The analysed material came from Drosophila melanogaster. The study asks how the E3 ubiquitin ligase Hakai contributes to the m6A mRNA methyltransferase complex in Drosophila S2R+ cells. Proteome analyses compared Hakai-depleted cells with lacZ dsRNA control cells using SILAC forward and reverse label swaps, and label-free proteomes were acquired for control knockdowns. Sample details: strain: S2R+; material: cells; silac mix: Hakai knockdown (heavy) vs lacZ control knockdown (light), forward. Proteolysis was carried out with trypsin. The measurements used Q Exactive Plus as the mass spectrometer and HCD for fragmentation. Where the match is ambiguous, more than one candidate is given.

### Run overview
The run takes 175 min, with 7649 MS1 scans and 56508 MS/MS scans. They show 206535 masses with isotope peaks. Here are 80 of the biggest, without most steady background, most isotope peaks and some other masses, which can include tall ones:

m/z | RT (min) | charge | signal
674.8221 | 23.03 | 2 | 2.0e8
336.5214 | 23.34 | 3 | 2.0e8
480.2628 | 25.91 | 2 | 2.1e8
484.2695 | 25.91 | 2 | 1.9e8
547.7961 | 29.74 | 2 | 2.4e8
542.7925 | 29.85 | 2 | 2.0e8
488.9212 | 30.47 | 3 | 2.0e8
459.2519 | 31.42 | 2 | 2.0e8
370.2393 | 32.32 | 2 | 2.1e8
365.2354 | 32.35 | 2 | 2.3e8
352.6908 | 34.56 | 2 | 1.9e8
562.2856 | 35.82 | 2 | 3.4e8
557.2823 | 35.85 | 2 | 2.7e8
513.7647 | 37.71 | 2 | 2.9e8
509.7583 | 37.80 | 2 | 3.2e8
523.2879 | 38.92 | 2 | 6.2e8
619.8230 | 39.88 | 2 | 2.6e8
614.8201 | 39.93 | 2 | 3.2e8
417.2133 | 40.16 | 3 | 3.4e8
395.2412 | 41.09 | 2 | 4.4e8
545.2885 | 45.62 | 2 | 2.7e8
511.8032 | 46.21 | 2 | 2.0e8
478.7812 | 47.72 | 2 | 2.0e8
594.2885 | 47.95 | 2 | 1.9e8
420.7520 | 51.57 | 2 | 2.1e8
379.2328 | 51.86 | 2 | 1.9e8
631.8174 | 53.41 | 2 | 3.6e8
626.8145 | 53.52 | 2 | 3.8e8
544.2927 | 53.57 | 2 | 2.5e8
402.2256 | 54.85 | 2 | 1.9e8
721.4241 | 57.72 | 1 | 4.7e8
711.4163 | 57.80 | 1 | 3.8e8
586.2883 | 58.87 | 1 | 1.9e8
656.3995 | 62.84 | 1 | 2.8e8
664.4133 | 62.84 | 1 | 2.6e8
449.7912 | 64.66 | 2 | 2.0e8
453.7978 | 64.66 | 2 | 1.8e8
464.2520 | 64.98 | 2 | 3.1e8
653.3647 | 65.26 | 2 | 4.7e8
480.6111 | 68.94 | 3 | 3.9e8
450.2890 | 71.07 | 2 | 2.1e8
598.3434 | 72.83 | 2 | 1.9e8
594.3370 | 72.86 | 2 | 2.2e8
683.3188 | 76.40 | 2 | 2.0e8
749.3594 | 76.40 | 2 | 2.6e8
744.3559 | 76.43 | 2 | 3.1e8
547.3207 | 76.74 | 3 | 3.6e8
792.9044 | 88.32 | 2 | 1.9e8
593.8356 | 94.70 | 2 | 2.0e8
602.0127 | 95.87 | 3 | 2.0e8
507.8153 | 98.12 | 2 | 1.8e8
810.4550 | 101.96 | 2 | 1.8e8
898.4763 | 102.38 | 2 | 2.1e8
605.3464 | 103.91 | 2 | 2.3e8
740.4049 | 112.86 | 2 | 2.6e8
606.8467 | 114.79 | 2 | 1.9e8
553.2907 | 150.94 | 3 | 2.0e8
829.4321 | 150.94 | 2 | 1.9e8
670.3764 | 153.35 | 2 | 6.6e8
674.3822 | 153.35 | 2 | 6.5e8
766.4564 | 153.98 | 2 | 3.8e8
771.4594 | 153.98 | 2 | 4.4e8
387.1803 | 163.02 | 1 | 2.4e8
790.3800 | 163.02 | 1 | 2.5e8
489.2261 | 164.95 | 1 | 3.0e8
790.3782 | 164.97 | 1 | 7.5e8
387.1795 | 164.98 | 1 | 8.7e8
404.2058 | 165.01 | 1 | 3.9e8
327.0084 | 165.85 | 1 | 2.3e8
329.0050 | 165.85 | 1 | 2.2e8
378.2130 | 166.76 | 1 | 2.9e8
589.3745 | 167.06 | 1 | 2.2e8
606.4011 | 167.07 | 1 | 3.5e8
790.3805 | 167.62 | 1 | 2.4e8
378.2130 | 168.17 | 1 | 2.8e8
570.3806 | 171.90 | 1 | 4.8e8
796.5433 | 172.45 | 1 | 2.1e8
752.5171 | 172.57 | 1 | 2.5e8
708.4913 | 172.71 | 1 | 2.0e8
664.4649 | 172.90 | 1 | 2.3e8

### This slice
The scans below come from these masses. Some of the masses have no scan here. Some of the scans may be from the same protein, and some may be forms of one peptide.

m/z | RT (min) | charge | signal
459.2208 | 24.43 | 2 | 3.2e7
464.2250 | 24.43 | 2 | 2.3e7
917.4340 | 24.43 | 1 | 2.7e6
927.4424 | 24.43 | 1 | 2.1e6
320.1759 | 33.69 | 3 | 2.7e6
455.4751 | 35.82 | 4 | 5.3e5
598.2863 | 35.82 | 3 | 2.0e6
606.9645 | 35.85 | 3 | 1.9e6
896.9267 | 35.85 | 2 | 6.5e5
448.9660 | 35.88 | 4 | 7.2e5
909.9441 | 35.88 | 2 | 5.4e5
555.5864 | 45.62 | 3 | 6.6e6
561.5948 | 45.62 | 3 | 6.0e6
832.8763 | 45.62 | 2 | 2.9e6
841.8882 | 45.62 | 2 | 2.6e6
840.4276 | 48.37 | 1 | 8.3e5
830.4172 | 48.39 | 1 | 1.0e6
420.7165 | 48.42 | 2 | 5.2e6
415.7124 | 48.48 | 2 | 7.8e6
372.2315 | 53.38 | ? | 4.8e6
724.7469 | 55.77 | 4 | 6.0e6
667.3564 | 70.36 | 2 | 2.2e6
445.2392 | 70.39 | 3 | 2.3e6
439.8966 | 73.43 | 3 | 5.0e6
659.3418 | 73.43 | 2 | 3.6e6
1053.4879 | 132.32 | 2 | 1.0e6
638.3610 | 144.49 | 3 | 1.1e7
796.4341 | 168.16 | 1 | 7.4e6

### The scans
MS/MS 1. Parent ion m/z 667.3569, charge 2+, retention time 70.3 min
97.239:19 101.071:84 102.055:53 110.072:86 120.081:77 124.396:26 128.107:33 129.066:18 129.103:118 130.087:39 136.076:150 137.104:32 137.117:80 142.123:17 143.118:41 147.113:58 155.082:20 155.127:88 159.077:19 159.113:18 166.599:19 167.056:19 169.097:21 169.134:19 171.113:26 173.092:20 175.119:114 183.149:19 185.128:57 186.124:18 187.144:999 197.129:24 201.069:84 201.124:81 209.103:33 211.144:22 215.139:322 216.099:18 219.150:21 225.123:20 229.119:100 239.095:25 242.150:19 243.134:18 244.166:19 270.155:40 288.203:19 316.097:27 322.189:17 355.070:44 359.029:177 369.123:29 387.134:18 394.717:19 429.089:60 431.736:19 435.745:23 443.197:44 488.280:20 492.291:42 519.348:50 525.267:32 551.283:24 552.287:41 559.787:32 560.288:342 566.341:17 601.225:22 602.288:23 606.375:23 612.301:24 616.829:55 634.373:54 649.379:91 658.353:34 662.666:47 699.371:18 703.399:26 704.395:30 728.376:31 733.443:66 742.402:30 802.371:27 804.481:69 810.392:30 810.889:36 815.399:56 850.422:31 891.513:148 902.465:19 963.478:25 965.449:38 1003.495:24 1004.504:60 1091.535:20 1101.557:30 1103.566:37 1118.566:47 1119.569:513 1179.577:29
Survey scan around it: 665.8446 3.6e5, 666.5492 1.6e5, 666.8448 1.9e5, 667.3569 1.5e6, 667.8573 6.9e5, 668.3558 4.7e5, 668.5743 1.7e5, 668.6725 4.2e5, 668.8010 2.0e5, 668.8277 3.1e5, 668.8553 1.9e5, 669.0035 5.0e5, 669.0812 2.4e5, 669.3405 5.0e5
Ranked matches:
1. TIC[Nethylmaleimide]SAVDK[Label:13C(6)15N(2)]LDK[Label:13C(6)15N(2)]	99%
Source protein: histidine--tRNA ligase (HisRS, Q8IQX8)
What each peak is: y1+ 155.127, y2+ 270.155, y4+ 519.348, y5+ 634.373, y6+ 733.443, y7+ 804.481, y8+ 891.513, y9+ 1119.569, y9++ 560.288, y10++ 616.829, b2+ 215.139, b3+ 443.197, b10+ 1179.577, y1-H2O+ 137.117, y9-H2O+ 1101.557, y9-H2O++ 551.283, b2-H2O+ 197.129, a2+ 187.144, parent-H2O++ 658.353, internal-AV-CO 143.118, internal-SA 159.077, internal-AV 171.113, internal-LD-CO 201.124, internal-LD 229.119, internal-C[Nethylmaleimide]S 316.097, internal-C[Nethylmaleimide]SA-H2O 369.123, internal-C[Nethylmaleimide]SA 387.134

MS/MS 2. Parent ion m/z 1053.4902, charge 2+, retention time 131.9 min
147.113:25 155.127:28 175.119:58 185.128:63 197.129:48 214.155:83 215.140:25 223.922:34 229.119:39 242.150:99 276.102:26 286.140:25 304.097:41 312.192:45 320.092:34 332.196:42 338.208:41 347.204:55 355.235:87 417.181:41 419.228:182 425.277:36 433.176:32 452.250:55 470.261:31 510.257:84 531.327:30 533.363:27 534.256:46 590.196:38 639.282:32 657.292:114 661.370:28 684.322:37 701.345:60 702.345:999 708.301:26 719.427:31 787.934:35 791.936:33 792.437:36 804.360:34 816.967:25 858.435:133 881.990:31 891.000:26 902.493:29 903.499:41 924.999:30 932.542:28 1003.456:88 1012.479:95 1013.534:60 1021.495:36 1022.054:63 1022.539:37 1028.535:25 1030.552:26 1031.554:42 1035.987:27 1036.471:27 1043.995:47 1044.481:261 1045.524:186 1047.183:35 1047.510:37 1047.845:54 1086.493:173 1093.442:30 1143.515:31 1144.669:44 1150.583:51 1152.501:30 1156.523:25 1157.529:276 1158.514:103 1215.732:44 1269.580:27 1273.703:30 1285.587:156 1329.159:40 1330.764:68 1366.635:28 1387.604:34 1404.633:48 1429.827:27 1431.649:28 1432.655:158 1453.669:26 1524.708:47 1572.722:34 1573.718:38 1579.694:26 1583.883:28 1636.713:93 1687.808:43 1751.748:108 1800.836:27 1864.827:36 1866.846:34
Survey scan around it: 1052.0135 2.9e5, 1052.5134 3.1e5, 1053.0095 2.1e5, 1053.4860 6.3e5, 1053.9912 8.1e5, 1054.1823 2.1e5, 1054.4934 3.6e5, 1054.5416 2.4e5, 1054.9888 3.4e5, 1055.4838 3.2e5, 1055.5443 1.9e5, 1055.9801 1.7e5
Ranked matches:
1. QLLDGM[Oxidation]FQAC[Nethylmaleimide]GVPADSFR[Label:13C(6)15N(4)]	99%
Source protein: histidine--tRNA ligase (HisRS, Q8IQX8)
What each peak is: y1+ 185.128, y2+ 332.196, y3+ 419.228, y4+ 534.256, y6+ 702.345, y8+ 858.435, y9+ 1086.493, y10+ 1157.529, y11+ 1285.587, y12+ 1432.655, y13+ 1579.694, y14+ 1636.713, y15+ 1751.748, y16+ 1864.827, b2+ 242.150, b3+ 355.235, b4+ 470.261, b12+ 1404.633, b14+ 1572.722, y16-CH4SO+ 1800.836, b3-NH3+ 338.208, b4-H2O+ 452.250, b5-NH3+ 510.257, b6-NH3+ 657.292, b7-NH3+ 804.360, b9-NH3+ 1003.456, b12-NH3+ 1387.604, a2+ 214.155, parent-CH4SO++ 1021.495, parent-H2O++ 1044.481, internal-VP 197.129, internal-LD 229.119, internal-LDG 286.140, internal-DGM[Oxidation] 320.092, internal-LDGM[Oxidation] 433.176, b14+ isotope 1573.718

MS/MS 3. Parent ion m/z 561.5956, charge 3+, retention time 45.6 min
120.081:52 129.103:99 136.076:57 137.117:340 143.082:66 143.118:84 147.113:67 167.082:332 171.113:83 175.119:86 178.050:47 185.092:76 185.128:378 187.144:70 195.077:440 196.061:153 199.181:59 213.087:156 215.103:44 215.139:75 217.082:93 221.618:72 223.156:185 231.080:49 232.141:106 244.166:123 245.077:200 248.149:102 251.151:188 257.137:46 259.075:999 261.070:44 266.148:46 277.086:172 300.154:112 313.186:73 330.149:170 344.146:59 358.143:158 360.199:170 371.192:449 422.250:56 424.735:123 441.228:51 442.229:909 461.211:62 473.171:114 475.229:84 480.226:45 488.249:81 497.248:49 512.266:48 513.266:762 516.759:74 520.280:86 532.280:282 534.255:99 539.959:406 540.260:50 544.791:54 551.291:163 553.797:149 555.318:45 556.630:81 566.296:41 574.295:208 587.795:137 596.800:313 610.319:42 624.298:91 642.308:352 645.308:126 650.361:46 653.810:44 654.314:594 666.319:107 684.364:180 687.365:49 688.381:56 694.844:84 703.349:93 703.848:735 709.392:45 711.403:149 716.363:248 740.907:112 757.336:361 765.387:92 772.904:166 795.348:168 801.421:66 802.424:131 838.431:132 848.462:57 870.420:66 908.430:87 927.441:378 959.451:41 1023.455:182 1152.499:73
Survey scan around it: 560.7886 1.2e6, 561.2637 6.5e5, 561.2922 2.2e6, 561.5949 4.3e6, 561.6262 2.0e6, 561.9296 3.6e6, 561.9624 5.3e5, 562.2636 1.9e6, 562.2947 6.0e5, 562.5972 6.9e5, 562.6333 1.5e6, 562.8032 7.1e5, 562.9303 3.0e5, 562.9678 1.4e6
Ranked matches:
1. EM[Oxidation]VDEK[Label:13C(6)15N(2)]GLDEAAADR[Label:13C(6)15N(4)]	99%
Source protein: histidine--tRNA ligase (HisRS, Q8IQX8)
What each peak is: y1+ 185.128, y2+ 300.154, y3+ 371.192, y4+ 442.229, y4++ 221.618, y5+ 513.266, y5++ 257.137, y6+ 642.308, y7+ 757.336, y8+ 870.420, y9+ 927.441, y10++ 532.280, y11++ 596.800, y12++ 654.314, y13++ 703.848, b2+ 277.086, y6-H2O+ 624.298, y11-H2O++ 587.795, y12-H2O++ 645.308, y13-H2O++ 694.844, b2-CH4SO+ 213.087, b2-H2O+ 259.075, b3-H2O+ 358.143, b4-H2O+ 473.171, b7-H2O+ 795.348, b8-H2O+ 908.430, b9-H2O+ 1023.455, b10-H2O+ 1152.499, parent-CH4SO+++ 540.260, internal-AA 143.082, internal-GL-CO 143.118, internal-GL 171.113, internal-VD 215.103, internal-DE-CO 217.082, internal-DE 245.077, internal-VDE 344.146, internal-K[Label:13C(6)15N(2)]GLD 422.250

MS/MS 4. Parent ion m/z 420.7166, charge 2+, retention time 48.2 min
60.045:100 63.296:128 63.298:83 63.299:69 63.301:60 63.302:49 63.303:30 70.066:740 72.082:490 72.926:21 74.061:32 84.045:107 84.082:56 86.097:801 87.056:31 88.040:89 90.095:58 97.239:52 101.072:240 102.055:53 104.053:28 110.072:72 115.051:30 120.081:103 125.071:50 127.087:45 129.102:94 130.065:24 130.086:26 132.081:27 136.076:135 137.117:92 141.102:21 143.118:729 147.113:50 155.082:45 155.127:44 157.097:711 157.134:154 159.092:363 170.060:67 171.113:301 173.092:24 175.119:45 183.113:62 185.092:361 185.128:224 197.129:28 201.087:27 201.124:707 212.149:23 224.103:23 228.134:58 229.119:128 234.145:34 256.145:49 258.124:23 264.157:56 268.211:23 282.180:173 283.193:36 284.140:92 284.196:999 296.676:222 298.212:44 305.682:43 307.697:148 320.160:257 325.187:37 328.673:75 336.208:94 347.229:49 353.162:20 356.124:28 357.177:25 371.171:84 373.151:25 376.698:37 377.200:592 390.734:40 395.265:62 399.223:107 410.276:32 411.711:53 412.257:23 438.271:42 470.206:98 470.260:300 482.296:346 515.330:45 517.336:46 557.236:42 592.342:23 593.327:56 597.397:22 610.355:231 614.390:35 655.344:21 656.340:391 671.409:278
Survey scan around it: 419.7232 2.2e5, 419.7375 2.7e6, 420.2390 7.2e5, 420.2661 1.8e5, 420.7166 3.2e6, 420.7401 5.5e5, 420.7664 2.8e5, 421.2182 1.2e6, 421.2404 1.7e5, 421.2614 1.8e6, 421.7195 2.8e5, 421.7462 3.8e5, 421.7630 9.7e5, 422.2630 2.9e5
Ranked matches:
1. SPWADVR[Label:13C(6)15N(4)]	99%
Source protein: histidine--tRNA ligase (HisRS, Q8IQX8)
What each peak is: y1+ 185.128, y2+ 284.196, y3+ 399.223, y4+ 470.260, y5+ 656.340, y5++ 328.673, y6++ 377.200, b2+ 185.092, b3+ 371.171, b5+ 557.236, y5-NH3++ 320.160, b3-H2O+ 353.162, a1+ 60.045, a2+ 157.097, parent-H2O++ 411.711, internal-PW-CO 256.145, internal-WA 258.124, internal-PW 284.140, internal-WAD 373.151, internal-PWAD 470.206, immonium P 70.066, immonium V 72.082, immonium D 88.040, immonium W 159.092

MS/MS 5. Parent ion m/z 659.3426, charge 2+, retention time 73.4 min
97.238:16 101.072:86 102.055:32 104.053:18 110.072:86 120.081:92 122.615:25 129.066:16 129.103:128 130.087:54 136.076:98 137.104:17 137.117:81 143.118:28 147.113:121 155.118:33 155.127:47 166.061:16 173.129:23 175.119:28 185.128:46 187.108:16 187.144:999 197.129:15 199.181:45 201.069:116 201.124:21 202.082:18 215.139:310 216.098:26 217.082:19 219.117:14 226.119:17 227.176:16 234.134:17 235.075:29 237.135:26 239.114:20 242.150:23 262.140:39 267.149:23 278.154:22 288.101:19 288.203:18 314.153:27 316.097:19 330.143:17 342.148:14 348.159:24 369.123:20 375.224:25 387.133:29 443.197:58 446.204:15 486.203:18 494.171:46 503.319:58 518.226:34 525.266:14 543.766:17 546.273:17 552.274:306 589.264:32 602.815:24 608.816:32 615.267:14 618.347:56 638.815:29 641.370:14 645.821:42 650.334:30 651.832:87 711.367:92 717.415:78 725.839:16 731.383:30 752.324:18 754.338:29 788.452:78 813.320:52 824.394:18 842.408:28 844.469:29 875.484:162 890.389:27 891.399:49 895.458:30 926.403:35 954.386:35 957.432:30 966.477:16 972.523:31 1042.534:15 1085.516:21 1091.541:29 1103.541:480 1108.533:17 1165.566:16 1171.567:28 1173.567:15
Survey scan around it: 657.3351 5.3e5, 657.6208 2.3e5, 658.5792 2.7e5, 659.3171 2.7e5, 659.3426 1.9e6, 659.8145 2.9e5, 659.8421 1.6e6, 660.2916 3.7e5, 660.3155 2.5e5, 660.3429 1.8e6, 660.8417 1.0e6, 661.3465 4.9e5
Against scan 1, the neutral mass is about 16.03 Da lighter. Recurring here: that scan's b2+ and b3+. Moved by the same mass: that scan's y4+ to 503.319, y5+ to 618.347, y6+ to 717.415, y7+ to 788.452, y8+ to 875.484.
Ranked matches:
1. TIC[Nethylmaleimide]SAVDKLDK	99%
Source protein: histidine--tRNA ligase (HisRS, Q8IQX8)
What each peak is: y1+ 147.113, y2+ 262.140, y3+ 375.224, y4+ 503.319, y5+ 618.347, y6+ 717.415, y7+ 788.452, y8+ 875.484, y9+ 1103.541, y9++ 552.274, y10++ 608.816, b2+ 215.139, b3+ 443.197, b10+ 1171.567, y1-H2O+ 129.103, y1-NH3+ 130.087, y9-NH3++ 543.766, b2-H2O+ 197.129, a2+ 187.144, parent-H2O++ 650.334, internal-C[Nethylmaleimide]S-CO 288.101, internal-IC[Nethylmaleimide]-CO 314.153, internal-C[Nethylmaleimide]S 316.097, internal-IC[Nethylmaleimide] 342.148, internal-C[Nethylmaleimide]SA-H2O 369.123, internal-C[Nethylmaleimide]SA 387.133, internal-C[Nethylmaleimide]SAV 486.203

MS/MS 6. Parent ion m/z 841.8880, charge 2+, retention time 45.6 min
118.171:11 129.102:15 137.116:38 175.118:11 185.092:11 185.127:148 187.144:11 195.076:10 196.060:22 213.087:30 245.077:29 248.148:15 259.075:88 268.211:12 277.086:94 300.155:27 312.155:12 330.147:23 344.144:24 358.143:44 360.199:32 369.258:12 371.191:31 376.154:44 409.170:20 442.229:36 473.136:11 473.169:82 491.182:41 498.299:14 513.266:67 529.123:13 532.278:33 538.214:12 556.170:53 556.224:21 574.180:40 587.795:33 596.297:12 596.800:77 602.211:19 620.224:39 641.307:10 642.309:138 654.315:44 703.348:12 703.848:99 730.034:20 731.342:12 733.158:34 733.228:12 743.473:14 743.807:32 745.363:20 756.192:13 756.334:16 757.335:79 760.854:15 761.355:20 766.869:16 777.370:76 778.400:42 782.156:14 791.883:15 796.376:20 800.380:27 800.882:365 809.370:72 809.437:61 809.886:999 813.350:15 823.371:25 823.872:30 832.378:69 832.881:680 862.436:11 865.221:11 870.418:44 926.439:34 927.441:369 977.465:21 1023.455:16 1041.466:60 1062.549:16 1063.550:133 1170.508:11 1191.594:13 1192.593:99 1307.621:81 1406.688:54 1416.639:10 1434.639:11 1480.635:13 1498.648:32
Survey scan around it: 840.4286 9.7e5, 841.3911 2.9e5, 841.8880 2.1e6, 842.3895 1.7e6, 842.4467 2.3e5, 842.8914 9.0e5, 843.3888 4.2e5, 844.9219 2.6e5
The same neutral mass as scan 3, at another charge and at about the same time. Shared peaks include scan 3's y6+, y7+, y8+, y9+, y10++, y11++, y12++ and y13++.
Ranked matches:
1. EM[Oxidation]VDEK[Label:13C(6)15N(2)]GLDEAAADR[Label:13C(6)15N(4)]	99%
Source protein: histidine--tRNA ligase (HisRS, Q8IQX8)
What each peak is: y1+ 185.127, y2+ 300.155, y3+ 371.191, y4+ 442.229, y5+ 513.266, y6+ 642.309, y7+ 757.335, y8+ 870.418, y9+ 927.441, y10+ 1063.550, y10++ 532.278, y11+ 1192.593, y11++ 596.800, y12+ 1307.621, y12++ 654.315, y13+ 1406.688, y13++ 703.848, y14++ 777.370, b2+ 277.086, b3+ 376.154, b4+ 491.182, b5+ 620.224, b6+ 756.334, b7+ 813.350, b8+ 926.439, b9+ 1041.466, b10+ 1170.508, b14+ 1498.648, y11-H2O++ 587.795, y14-CH4SO++ 745.363, b2-CH4SO+ 213.087, b2-H2O+ 259.075, b3-CH4SO+ 312.155, b3-H2O+ 358.143, b4-H2O+ 473.169, b5-CH4SO+ 556.224, b5-H2O+ 602.211, b8-CH4SO+ 862.436, b9-CH4SO+ 977.465, b9-H2O+ 1023.455, b14-H2O+ 1480.635, parent-CH4SO++ 809.886, parent-H2O++ 832.881, internal-DE 245.077, internal-VDE 344.144

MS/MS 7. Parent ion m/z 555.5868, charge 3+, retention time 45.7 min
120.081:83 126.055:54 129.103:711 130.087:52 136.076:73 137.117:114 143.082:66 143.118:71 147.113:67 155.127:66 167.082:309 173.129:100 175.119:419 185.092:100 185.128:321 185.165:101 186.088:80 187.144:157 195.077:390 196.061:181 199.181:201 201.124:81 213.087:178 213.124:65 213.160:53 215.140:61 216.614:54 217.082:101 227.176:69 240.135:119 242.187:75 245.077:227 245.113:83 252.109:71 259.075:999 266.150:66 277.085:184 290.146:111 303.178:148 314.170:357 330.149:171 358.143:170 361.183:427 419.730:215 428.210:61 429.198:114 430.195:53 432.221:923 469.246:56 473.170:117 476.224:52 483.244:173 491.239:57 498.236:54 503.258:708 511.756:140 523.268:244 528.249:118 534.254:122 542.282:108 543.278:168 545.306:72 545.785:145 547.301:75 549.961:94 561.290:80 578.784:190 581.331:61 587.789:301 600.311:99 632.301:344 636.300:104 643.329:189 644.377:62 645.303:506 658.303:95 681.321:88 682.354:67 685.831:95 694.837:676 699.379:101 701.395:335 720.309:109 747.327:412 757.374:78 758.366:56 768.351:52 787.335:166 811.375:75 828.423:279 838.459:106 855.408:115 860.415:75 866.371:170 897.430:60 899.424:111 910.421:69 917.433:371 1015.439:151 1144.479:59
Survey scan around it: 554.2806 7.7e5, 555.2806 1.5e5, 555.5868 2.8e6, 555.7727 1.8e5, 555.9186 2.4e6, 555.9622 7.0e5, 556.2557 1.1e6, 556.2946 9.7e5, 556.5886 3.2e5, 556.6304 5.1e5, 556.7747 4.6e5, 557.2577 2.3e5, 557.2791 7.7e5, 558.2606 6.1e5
Compared with scan 6, the neutral mass is about 18.02 Da lighter. The peaks in common include scan 6's b2+. Moved by the same mass, divided by the ion's charge: scan 6's y10++ to 523.268, y11++ to 587.789, y12++ to 645.303, y13++ to 694.837, y14++ to 768.351.
Ranked matches:
1. EM[Oxidation]VDEKGLDEAAADR	99%
Source protein: histidine--tRNA ligase (HisRS, Q8IQX8)
What each peak is: y1+ 175.119, y2+ 290.146, y3+ 361.183, y4+ 432.221, y4++ 216.614, y5+ 503.258, y6+ 632.301, y7+ 747.327, y8+ 860.415, y9+ 917.433, y10++ 523.268, y11++ 587.789, y12++ 645.303, y13++ 694.837, y14++ 768.351, b2+ 277.085, y9-H2O+ 899.424, y11-H2O++ 578.784, y12-H2O++ 636.300, y13-H2O++ 685.831, b2-CH4SO+ 213.087, b2-H2O+ 259.075, b3-H2O+ 358.143, b4-H2O+ 473.170, b7-H2O+ 787.335, b9-H2O+ 1015.439, b10-H2O+ 1144.479, parent-CH4SO+++ 534.254, internal-AA 143.082, internal-DE-CO 217.082, internal-DE 245.077, internal-LDEA 429.198, internal-DEKG 430.195

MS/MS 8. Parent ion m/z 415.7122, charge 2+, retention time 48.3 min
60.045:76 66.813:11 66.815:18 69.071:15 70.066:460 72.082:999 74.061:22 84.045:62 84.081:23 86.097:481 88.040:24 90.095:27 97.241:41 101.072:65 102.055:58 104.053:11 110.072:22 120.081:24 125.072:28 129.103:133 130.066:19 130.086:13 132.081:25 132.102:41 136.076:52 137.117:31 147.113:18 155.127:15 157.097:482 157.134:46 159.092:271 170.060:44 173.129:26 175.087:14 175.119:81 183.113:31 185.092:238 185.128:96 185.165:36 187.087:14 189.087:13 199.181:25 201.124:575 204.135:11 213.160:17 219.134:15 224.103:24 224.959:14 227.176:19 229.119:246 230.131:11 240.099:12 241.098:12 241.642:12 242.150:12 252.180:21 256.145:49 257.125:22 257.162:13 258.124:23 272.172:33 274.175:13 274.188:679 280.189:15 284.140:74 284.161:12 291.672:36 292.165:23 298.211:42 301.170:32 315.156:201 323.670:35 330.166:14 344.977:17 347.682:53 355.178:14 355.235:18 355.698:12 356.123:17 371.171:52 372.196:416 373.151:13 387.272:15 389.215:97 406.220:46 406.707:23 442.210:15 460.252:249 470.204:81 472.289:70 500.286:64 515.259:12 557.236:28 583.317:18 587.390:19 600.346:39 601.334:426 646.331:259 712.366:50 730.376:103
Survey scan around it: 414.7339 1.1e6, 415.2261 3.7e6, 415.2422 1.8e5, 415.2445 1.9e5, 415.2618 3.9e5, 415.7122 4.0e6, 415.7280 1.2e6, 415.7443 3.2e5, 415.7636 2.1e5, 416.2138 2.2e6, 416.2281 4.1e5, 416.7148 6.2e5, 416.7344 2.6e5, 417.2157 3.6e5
Compared with scan 4, this peptide measures about 10.01 Da lighter. The peaks in common include scan 4's b2+, b3+ and b5+. Shifted by that mass: scan 4's y1+ to 175.119, y2+ to 274.188, y3+ to 389.215, y4+ to 460.252, y5+ to 646.331.
Ranked matches:
1. SPWADVR	99%
Source protein: histidine--tRNA ligase (HisRS, Q8IQX8)
What each peak is: y1+ 175.119, y2+ 274.188, y3+ 389.215, y4+ 460.252, y5+ 646.331, y5++ 323.670, y6++ 372.196, b2+ 185.092, b3+ 371.171, b4+ 442.210, b5+ 557.236, y2-NH3+ 257.162, y5-NH3++ 315.156, a1+ 60.045, a2+ 157.097, parent-H2O++ 406.707, internal-WA-CO 230.131, internal-PW-CO 256.145, internal-WA 258.124, internal-PW 284.140, internal-PWA 355.178, internal-WAD 373.151, internal-PWAD 470.204, immonium P 70.066, immonium V 72.082, immonium D 88.040, immonium W 159.092

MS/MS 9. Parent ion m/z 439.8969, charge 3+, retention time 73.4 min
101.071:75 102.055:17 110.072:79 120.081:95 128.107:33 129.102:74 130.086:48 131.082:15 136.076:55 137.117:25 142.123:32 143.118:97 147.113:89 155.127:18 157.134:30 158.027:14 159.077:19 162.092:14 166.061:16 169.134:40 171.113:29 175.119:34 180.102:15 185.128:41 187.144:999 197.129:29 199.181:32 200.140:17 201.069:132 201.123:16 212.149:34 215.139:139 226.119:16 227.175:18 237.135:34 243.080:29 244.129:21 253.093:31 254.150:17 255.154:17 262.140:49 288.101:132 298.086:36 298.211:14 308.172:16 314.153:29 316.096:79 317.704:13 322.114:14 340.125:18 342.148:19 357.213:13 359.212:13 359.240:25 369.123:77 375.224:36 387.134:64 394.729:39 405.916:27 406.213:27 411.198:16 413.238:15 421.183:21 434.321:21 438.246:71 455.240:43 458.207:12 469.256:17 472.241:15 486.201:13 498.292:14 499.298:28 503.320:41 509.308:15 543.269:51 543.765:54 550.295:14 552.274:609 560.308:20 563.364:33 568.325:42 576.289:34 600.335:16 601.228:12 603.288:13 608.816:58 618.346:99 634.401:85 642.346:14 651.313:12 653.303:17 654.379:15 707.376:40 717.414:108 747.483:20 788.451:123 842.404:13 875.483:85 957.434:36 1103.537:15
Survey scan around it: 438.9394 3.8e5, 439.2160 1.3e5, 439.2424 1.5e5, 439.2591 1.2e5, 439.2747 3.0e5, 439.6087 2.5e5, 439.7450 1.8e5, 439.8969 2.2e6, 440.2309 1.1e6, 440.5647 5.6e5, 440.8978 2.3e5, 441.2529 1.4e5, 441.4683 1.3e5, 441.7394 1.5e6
Same neutral mass as scan 5, in a different charge state and at about the same time. Shared peaks include that scan's y4+, y5+, y6+, y7+, y8+, y9+, y9++ and y10++.
Ranked matches:
1. TIC[Nethylmaleimide]SAVDKLDK	99%
Source protein: histidine--tRNA ligase (HisRS, Q8IQX8)
What each peak is: y1+ 147.113, y2+ 262.140, y3+ 375.224, y4+ 503.320, y5+ 618.346, y6+ 717.414, y6++ 359.212, y7+ 788.451, y7++ 394.729, y8+ 875.483, y8++ 438.246, y9+ 1103.537, y9++ 552.274, y10++ 608.816, y10+++ 406.213, b2+ 215.139, y1-H2O+ 129.102, y1-NH3+ 130.086, y2-H2O+ 244.129, y3-H2O+ 357.213, y5-H2O+ 600.335, y9-H2O++ 543.269, y9-NH3++ 543.765, b2-H2O+ 197.129, a2+ 187.144, internal-SA-CO 131.082, internal-AV-CO 143.118, internal-SA 159.077, internal-AV 171.113, internal-C[Nethylmaleimide]S-CO 288.101, internal-C[Nethylmaleimide]S-H2O 298.086, internal-IC[Nethylmaleimide]-CO 314.153, internal-C[Nethylmaleimide]S 316.096, internal-IC[Nethylmaleimide] 342.148, internal-C[Nethylmaleimide]SA-H2O 369.123, internal-C[Nethylmaleimide]SA 387.134, internal-DKLD 472.241, internal-C[Nethylmaleimide]SAV 486.201

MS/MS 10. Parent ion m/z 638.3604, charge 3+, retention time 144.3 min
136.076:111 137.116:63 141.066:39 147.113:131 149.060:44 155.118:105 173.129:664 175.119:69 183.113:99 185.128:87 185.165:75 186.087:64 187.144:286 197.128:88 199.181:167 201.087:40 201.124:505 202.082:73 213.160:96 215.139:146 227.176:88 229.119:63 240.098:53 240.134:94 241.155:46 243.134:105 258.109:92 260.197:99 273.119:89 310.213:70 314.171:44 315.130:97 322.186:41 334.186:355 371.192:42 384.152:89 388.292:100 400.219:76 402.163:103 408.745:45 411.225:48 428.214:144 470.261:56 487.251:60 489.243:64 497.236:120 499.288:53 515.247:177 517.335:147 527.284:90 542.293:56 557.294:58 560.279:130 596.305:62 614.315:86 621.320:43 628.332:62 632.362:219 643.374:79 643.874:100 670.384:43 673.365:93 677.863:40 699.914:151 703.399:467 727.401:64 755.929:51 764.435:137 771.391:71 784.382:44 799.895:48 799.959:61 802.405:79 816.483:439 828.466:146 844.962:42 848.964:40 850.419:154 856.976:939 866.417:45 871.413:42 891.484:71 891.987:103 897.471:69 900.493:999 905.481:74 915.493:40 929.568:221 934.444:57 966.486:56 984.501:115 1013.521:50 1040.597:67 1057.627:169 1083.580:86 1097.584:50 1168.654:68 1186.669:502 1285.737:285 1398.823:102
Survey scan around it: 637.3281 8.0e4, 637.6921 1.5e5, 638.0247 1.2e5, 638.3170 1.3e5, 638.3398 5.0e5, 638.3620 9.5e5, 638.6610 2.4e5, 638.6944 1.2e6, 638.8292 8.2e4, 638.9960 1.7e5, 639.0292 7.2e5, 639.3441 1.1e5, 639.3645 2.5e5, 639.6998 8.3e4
Ranked matches:
1. LSGGAELVEQLLAN[Deamidated]EKLK	99%
Source protein: histidine--tRNA ligase (HisRS, Q8IQX8)
What each peak is: y1+ 147.113, y2+ 260.197, y3+ 388.292, y4+ 517.335, y5+ 632.362, y6+ 703.399, y7+ 816.483, y7++ 408.745, y8+ 929.568, y9+ 1057.627, y10+ 1186.669, y11+ 1285.737, y11++ 643.374, y12+ 1398.823, y12++ 699.914, y13++ 764.435, y14++ 799.959, y15++ 828.466, y16++ 856.976, y17++ 900.493, b2+ 201.124, b6+ 515.247, b7+ 628.332, b8+ 727.401, b10+ 984.501, b11+ 1097.584, y9-NH3+ 1040.597, y10-H2O+ 1168.654, y13-NH3++ 755.929, y17-H2O++ 891.484, y17-NH3++ 891.987, b2-H2O+ 183.113, b3-H2O+ 240.134, b6-H2O+ 497.236, b10-H2O+ 966.486, a2+ 173.129, a6+ 487.251, internal-LA 185.128, internal-LV-CO 185.165, internal-GGA 186.087, internal-LL-CO 199.181, internal-AE 201.087, internal-SGG 202.082, internal-LV 213.160, internal-EL-CO 215.139, internal-LL 227.176, internal-VE 229.119, internal-EQ-H2O 240.098, internal-EL 243.134, internal-EQ 258.109, internal-SGGA 273.119, internal-AEL 314.171, internal-GGAE 315.130, internal-EQL 371.192, internal-LVEQ 470.261, y11++ isotope 643.874

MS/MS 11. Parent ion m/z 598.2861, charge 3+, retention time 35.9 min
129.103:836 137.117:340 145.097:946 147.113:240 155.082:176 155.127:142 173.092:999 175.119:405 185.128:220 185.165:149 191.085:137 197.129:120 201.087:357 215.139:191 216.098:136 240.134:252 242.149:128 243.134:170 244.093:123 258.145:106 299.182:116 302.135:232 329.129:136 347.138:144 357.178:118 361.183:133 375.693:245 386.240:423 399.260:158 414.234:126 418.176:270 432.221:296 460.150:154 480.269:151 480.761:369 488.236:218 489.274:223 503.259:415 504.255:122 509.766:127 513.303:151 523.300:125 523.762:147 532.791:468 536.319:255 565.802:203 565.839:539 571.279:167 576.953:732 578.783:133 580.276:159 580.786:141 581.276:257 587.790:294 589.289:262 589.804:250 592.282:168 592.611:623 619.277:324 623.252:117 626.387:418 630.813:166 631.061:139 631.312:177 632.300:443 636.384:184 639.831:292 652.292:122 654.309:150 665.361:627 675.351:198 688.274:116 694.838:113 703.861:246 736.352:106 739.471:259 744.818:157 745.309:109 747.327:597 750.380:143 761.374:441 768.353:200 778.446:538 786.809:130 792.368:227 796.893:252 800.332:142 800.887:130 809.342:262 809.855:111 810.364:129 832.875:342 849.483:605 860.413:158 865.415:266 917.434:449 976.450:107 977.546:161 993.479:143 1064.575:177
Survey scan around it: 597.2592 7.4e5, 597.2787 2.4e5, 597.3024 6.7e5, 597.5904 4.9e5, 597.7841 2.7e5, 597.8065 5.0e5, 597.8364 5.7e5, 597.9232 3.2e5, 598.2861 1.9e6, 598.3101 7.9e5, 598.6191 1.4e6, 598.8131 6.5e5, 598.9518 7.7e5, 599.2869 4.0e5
Relative to scan 7, the neutral mass is about 128.10 Da heavier. The peaks in common include scan 7's y5+, y6+, y7+, y8+, y9+, y11++, y13++ and y14++.
Ranked matches:
1. KEM[Oxidation]VDEKGLDEAAADR	99%
Source protein: histidine--tRNA ligase (HisRS, Q8IQX8)
What each peak is: y1+ 175.119, y3+ 361.183, y4+ 432.221, y5+ 503.259, y6+ 632.300, y7+ 747.327, y8+ 860.413, y9+ 917.434, y11++ 587.790, y13++ 694.838, y14++ 768.353, y15++ 832.875, b2+ 258.145, b5+ 619.277, b9++ 523.762, b10++ 581.276, y11-H2O++ 578.783, y14-CH4SO++ 736.352, b2-H2O+ 240.134, parent-CH4SO+++ 576.953, parent-H2O+++ 592.282, parent-NH3+++ 592.611, internal-KGLD 414.234

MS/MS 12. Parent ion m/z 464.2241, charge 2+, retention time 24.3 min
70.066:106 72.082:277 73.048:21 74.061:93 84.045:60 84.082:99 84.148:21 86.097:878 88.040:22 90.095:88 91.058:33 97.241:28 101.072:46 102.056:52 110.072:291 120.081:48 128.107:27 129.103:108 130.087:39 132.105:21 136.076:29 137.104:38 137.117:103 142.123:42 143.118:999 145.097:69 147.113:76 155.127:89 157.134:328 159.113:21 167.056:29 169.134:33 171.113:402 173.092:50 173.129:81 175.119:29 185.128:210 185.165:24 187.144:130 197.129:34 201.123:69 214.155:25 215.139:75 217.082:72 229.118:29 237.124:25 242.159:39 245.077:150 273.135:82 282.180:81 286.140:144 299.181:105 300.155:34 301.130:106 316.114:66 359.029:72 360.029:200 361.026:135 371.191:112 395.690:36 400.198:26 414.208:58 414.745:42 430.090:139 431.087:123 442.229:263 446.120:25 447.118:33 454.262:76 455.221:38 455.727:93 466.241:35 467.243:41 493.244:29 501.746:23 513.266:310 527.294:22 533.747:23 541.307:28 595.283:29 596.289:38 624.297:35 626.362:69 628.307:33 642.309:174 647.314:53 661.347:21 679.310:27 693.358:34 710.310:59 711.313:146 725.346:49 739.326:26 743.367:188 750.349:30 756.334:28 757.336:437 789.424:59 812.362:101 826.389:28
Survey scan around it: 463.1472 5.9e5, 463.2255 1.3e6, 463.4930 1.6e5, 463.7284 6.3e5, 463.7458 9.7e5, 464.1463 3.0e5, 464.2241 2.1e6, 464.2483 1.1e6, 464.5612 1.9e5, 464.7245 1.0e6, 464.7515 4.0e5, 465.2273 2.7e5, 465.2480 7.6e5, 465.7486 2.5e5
Relative to scan 6, this peptide measures about 755.33 Da lighter. The peaks in common include that scan's y1+, y2+, y3+, y4+, y5+, y6+ and y7+. Shifted by that mass: scan 6's b8+ to 171.113 (b2+ here), b9+ to 286.140 (b3+ here).
Ranked matches:
1. GLDEAAADR[Label:13C(6)15N(4)]	99%
Source protein: histidine--tRNA ligase (HisRS, Q8IQX8)
What each peak is: y1+ 185.128, y2+ 300.155, y3+ 371.191, y4+ 442.229, y5+ 513.266, y6+ 642.309, y7+ 757.336, b2+ 171.113, b3+ 286.140, y6-H2O+ 624.297, y7-H2O+ 739.326, a2+ 143.118, parent-H2O++ 455.221, internal-LD-CO 201.123, internal-DE-CO 217.082, internal-LD 229.118, internal-DE 245.077, internal-DEA 316.114, immonium E-H2O 84.045, immonium L/I 86.097, immonium D 88.040, immonium E 102.056

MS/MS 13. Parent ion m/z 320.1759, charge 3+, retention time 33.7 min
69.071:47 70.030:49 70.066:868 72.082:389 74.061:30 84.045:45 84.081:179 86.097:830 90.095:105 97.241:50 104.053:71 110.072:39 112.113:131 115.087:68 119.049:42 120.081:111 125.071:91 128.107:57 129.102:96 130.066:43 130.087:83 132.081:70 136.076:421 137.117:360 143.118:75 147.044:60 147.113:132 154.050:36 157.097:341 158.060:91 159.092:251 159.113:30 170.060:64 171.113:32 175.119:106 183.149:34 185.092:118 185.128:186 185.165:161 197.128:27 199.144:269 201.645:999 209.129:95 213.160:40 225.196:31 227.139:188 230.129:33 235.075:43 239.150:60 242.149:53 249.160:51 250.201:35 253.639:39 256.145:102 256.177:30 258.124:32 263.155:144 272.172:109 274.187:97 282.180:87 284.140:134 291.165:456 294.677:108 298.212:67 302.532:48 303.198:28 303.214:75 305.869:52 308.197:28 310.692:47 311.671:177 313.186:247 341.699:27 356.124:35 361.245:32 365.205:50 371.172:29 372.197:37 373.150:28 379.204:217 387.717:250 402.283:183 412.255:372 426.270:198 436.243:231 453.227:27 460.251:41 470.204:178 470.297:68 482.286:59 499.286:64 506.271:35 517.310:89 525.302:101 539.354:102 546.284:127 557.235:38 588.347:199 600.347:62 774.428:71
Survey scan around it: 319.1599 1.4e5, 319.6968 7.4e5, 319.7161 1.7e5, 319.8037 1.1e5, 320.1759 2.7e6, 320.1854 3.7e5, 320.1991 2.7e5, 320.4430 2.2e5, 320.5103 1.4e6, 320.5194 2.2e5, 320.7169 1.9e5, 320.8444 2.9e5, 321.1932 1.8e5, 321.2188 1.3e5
Against scan 8, this peptide measures about 128.10 Da heavier. Recurring here: that scan's b2+, b3+ and b5+. Shifted by that mass: that scan's y1+ to 303.214 (y2+ here), y2+ to 402.283 (y3+ here), y3+ to 517.310 (y4+ here), y4+ to 588.347 (y5+ here), y5+ to 774.428 (y6+ here).
Ranked matches:
1. SPWADVRK	99%
Source protein: histidine--tRNA ligase (HisRS, Q8IQX8)
What each peak is: y1+ 147.113, y1++ 74.061, y2+ 303.214, y3+ 402.283, y3++ 201.645, y4+ 517.310, y5+ 588.347, y5++ 294.677, y6+ 774.428, y6++ 387.717, y7++ 436.243, y7+++ 291.165, b2+ 185.092, b3+ 371.172, b5+ 557.235, y1-H2O+ 129.102, y1-NH3+ 130.087, y6-NH3++ 379.204, a2+ 157.097, internal-WAD 373.150, internal-PWAD 470.204, immonium P 70.066, immonium V 72.082, immonium K-NH3 84.081, immonium W 159.092

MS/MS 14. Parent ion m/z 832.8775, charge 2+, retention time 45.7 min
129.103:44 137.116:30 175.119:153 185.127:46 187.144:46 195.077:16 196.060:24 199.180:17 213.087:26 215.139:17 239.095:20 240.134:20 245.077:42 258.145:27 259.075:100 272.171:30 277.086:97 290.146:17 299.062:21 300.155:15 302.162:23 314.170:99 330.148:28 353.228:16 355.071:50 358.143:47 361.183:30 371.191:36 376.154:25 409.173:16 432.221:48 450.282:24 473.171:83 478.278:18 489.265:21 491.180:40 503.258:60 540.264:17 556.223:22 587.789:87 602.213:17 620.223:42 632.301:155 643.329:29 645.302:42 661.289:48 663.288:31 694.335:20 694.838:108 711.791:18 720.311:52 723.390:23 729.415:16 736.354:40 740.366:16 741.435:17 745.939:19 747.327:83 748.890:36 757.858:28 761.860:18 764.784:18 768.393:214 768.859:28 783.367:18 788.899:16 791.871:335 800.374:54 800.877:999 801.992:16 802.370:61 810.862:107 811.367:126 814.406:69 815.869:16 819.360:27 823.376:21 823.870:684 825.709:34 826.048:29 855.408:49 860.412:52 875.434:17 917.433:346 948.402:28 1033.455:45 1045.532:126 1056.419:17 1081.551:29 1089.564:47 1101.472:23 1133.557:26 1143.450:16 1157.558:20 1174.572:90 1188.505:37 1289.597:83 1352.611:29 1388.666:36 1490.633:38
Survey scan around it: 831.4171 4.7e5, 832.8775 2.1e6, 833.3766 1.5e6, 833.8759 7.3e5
Same neutral mass as scan 7, in a different charge state and at about the same time. Shared peaks include scan 7's y5+, y6+, y7+, y8+, y9+, y11++, y12++ and y13++.
Ranked matches:
1. EM[Oxidation]VDEKGLDEAAADR	99%
Source protein: histidine--tRNA ligase (HisRS, Q8IQX8)
What each peak is: y1+ 175.119, y2+ 290.146, y3+ 361.183, y4+ 432.221, y5+ 503.258, y6+ 632.301, y7+ 747.327, y8+ 860.412, y9+ 917.433, y10+ 1045.532, y11+ 1174.572, y11++ 587.789, y12+ 1289.597, y12++ 645.302, y13+ 1388.666, y13++ 694.838, b2+ 277.086, b3+ 376.154, b4+ 491.180, b5+ 620.223, b9+ 1033.455, b14+ 1490.633, b2-CH4SO+ 213.087, b2-H2O+ 259.075, b3-H2O+ 358.143, b4-H2O+ 473.171, b5-CH4SO+ 556.223, b5-H2O+ 602.213, parent-CH4SO++ 800.877, parent-H2O++ 823.870, internal-EK-H2O 240.134, internal-DE 245.077, internal-EK 258.145

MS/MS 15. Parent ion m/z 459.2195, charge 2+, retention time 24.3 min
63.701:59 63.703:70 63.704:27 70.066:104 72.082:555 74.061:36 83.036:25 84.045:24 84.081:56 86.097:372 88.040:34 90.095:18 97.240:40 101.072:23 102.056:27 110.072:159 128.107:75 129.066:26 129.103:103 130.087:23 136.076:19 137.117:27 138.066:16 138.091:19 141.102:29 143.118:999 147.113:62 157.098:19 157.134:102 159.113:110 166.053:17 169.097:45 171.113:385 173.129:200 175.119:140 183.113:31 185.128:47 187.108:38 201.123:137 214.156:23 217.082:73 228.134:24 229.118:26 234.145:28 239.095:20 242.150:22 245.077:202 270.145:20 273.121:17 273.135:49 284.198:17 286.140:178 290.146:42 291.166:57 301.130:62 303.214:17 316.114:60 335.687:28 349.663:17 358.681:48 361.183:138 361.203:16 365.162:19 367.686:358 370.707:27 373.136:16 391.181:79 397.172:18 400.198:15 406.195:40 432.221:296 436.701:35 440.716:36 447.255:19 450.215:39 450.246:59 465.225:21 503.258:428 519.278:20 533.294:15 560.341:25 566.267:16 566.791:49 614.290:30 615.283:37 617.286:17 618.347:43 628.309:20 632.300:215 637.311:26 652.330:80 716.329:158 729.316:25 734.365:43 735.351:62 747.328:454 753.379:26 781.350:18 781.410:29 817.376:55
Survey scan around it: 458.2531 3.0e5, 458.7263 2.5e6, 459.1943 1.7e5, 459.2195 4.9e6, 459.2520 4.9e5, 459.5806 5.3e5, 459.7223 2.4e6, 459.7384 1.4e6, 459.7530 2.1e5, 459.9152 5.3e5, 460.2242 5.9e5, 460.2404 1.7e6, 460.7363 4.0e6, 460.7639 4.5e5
Against scan 12, the neutral mass is about 10.01 Da lighter. Recurring here: that scan's b2+ and b3+. Shifted by that mass: scan 12's y1+ to 175.119, y2+ to 290.146, y3+ to 361.183, y4+ to 432.221, y5+ to 503.258.
Ranked matches:
1. GLDEAAADR	99%
Source protein: histidine--tRNA ligase (HisRS, Q8IQX8)
What each peak is: y1+ 175.119, y2+ 290.146, y3+ 361.183, y4+ 432.221, y5+ 503.258, y6+ 632.300, y7+ 747.328, b2+ 171.113, b3+ 286.140, y2-NH3+ 273.121, y6-H2O+ 614.290, y7-H2O+ 729.316, y7-H2O++ 365.162, b4-H2O+ 397.172, a2+ 143.118, parent-H2O++ 450.215, internal-LD-CO 201.123, internal-DE-CO 217.082, internal-LD 229.118, internal-DE 245.077, internal-DEA 316.114, immonium E-H2O 84.045, immonium L/I 86.097, immonium D 88.040, immonium E 102.056

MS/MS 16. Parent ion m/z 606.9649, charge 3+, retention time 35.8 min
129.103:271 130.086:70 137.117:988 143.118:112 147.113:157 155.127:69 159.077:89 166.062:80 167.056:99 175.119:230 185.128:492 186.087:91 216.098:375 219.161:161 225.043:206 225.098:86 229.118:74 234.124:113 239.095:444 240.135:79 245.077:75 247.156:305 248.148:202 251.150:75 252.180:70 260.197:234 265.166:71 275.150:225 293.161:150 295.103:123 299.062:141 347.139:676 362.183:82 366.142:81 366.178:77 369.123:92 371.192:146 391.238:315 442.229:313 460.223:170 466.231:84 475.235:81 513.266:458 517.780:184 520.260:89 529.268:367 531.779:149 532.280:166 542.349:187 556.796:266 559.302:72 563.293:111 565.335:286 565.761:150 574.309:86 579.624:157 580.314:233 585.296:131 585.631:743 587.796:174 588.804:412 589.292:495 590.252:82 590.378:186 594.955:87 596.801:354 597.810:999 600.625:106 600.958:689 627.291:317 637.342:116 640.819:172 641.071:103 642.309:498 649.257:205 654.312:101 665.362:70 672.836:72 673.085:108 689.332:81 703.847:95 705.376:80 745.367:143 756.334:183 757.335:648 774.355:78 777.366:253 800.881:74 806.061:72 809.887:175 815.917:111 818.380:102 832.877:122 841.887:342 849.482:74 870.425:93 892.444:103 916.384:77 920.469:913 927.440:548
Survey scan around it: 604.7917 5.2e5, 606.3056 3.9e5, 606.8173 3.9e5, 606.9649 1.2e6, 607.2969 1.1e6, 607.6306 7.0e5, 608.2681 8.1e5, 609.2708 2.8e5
Relative to scan 3, the neutral mass is about 136.11 Da heavier. Shared peaks include that scan's y6+, y7+, y8+, y9+, y10++, y11++, y12++ and y13++.
Ranked matches:
1. K[Label:13C(6)15N(2)]EM[Oxidation]VDEK[Label:13C(6)15N(2)]GLDEAAADR[Label:13C(6)15N(4)]	99%
Source protein: histidine--tRNA ligase (HisRS, Q8IQX8)
What each peak is: y1+ 185.128, y3+ 371.192, y4+ 442.229, y5+ 513.266, y6+ 642.309, y7+ 757.335, y8+ 870.425, y9+ 927.440, y10++ 532.280, y11++ 596.801, y12++ 654.312, y13++ 703.847, y14++ 777.366, y15++ 841.887, b5+ 627.291, b6+ 756.334, b7+ 892.444, b8++ 475.235, b9++ 531.779, b10++ 589.292, b12++ 689.332, y11-H2O++ 587.796, y14-CH4SO++ 745.367, y15-CH4SO++ 809.887, y15-H2O++ 832.877, b2-H2O+ 248.148, b5-CH4SO+ 563.293, b8-H2O++ 466.231, parent-CH4SO+++ 585.631, parent-H2O+++ 600.958

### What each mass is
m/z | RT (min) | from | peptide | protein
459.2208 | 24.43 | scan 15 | GLDEAAADR | HisRS
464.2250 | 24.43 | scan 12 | GLDEAAADR[Label:13C(6)15N(4)] | HisRS
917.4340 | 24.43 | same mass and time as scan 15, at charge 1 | GLDEAAADR | HisRS
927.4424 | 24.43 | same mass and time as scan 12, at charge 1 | GLDEAAADR[Label:13C(6)15N(4)] | HisRS
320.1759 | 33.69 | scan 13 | SPWADVRK | HisRS
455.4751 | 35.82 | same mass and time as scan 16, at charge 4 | K[Label:13C(6)15N(2)]EM[Oxidation]VDEK[Label:13C(6)15N(2)]GLDEAAADR[Label:13C(6)15N(4)] | HisRS
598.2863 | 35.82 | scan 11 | KEM[Oxidation]VDEKGLDEAAADR | HisRS
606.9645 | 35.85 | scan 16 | K[Label:13C(6)15N(2)]EM[Oxidation]VDEK[Label:13C(6)15N(2)]GLDEAAADR[Label:13C(6)15N(4)] | HisRS
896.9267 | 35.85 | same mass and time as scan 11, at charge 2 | KEM[Oxidation]VDEKGLDEAAADR | HisRS
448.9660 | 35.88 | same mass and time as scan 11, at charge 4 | KEM[Oxidation]VDEKGLDEAAADR | HisRS
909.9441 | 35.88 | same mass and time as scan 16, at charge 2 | K[Label:13C(6)15N(2)]EM[Oxidation]VDEK[Label:13C(6)15N(2)]GLDEAAADR[Label:13C(6)15N(4)] | HisRS
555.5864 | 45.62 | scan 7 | EM[Oxidation]VDEKGLDEAAADR | HisRS
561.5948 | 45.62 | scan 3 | EM[Oxidation]VDEK[Label:13C(6)15N(2)]GLDEAAADR[Label:13C(6)15N(4)] | HisRS
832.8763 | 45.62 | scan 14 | EM[Oxidation]VDEKGLDEAAADR | HisRS
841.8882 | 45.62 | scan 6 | EM[Oxidation]VDEK[Label:13C(6)15N(2)]GLDEAAADR[Label:13C(6)15N(4)] | HisRS
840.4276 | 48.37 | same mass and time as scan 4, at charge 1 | SPWADVR[Label:13C(6)15N(4)] | HisRS
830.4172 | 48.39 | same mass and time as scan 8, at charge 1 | SPWADVR | HisRS
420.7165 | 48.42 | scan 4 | SPWADVR[Label:13C(6)15N(4)] | HisRS
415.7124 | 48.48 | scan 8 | SPWADVR | HisRS
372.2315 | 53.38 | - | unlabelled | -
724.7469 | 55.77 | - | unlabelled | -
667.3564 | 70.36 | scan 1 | TIC[Nethylmaleimide]SAVDK[Label:13C(6)15N(2)]LDK[Label:13C(6)15N(2)] | HisRS
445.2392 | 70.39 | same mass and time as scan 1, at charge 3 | TIC[Nethylmaleimide]SAVDK[Label:13C(6)15N(2)]LDK[Label:13C(6)15N(2)] | HisRS
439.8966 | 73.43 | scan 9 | TIC[Nethylmaleimide]SAVDKLDK | HisRS
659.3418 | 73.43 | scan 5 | TIC[Nethylmaleimide]SAVDKLDK | HisRS
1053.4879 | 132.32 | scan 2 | QLLDGM[Oxidation]FQAC[Nethylmaleimide]GVPADSFR[Label:13C(6)15N(4)] | HisRS
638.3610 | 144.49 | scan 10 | LSGGAELVEQLLAN[Deamidated]EKLK | HisRS
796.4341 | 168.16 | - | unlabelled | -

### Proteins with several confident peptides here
- Scans 1, 2, 3, 4, 5, 6, 7, 8, 9, 10, 11, 12, 13, 14, 15 and 16: 8 peptides of histidine--tRNA ligase (HisRS, Q8IQX8). These scans cover residues 260-311 and 318-335 of its 564 residues.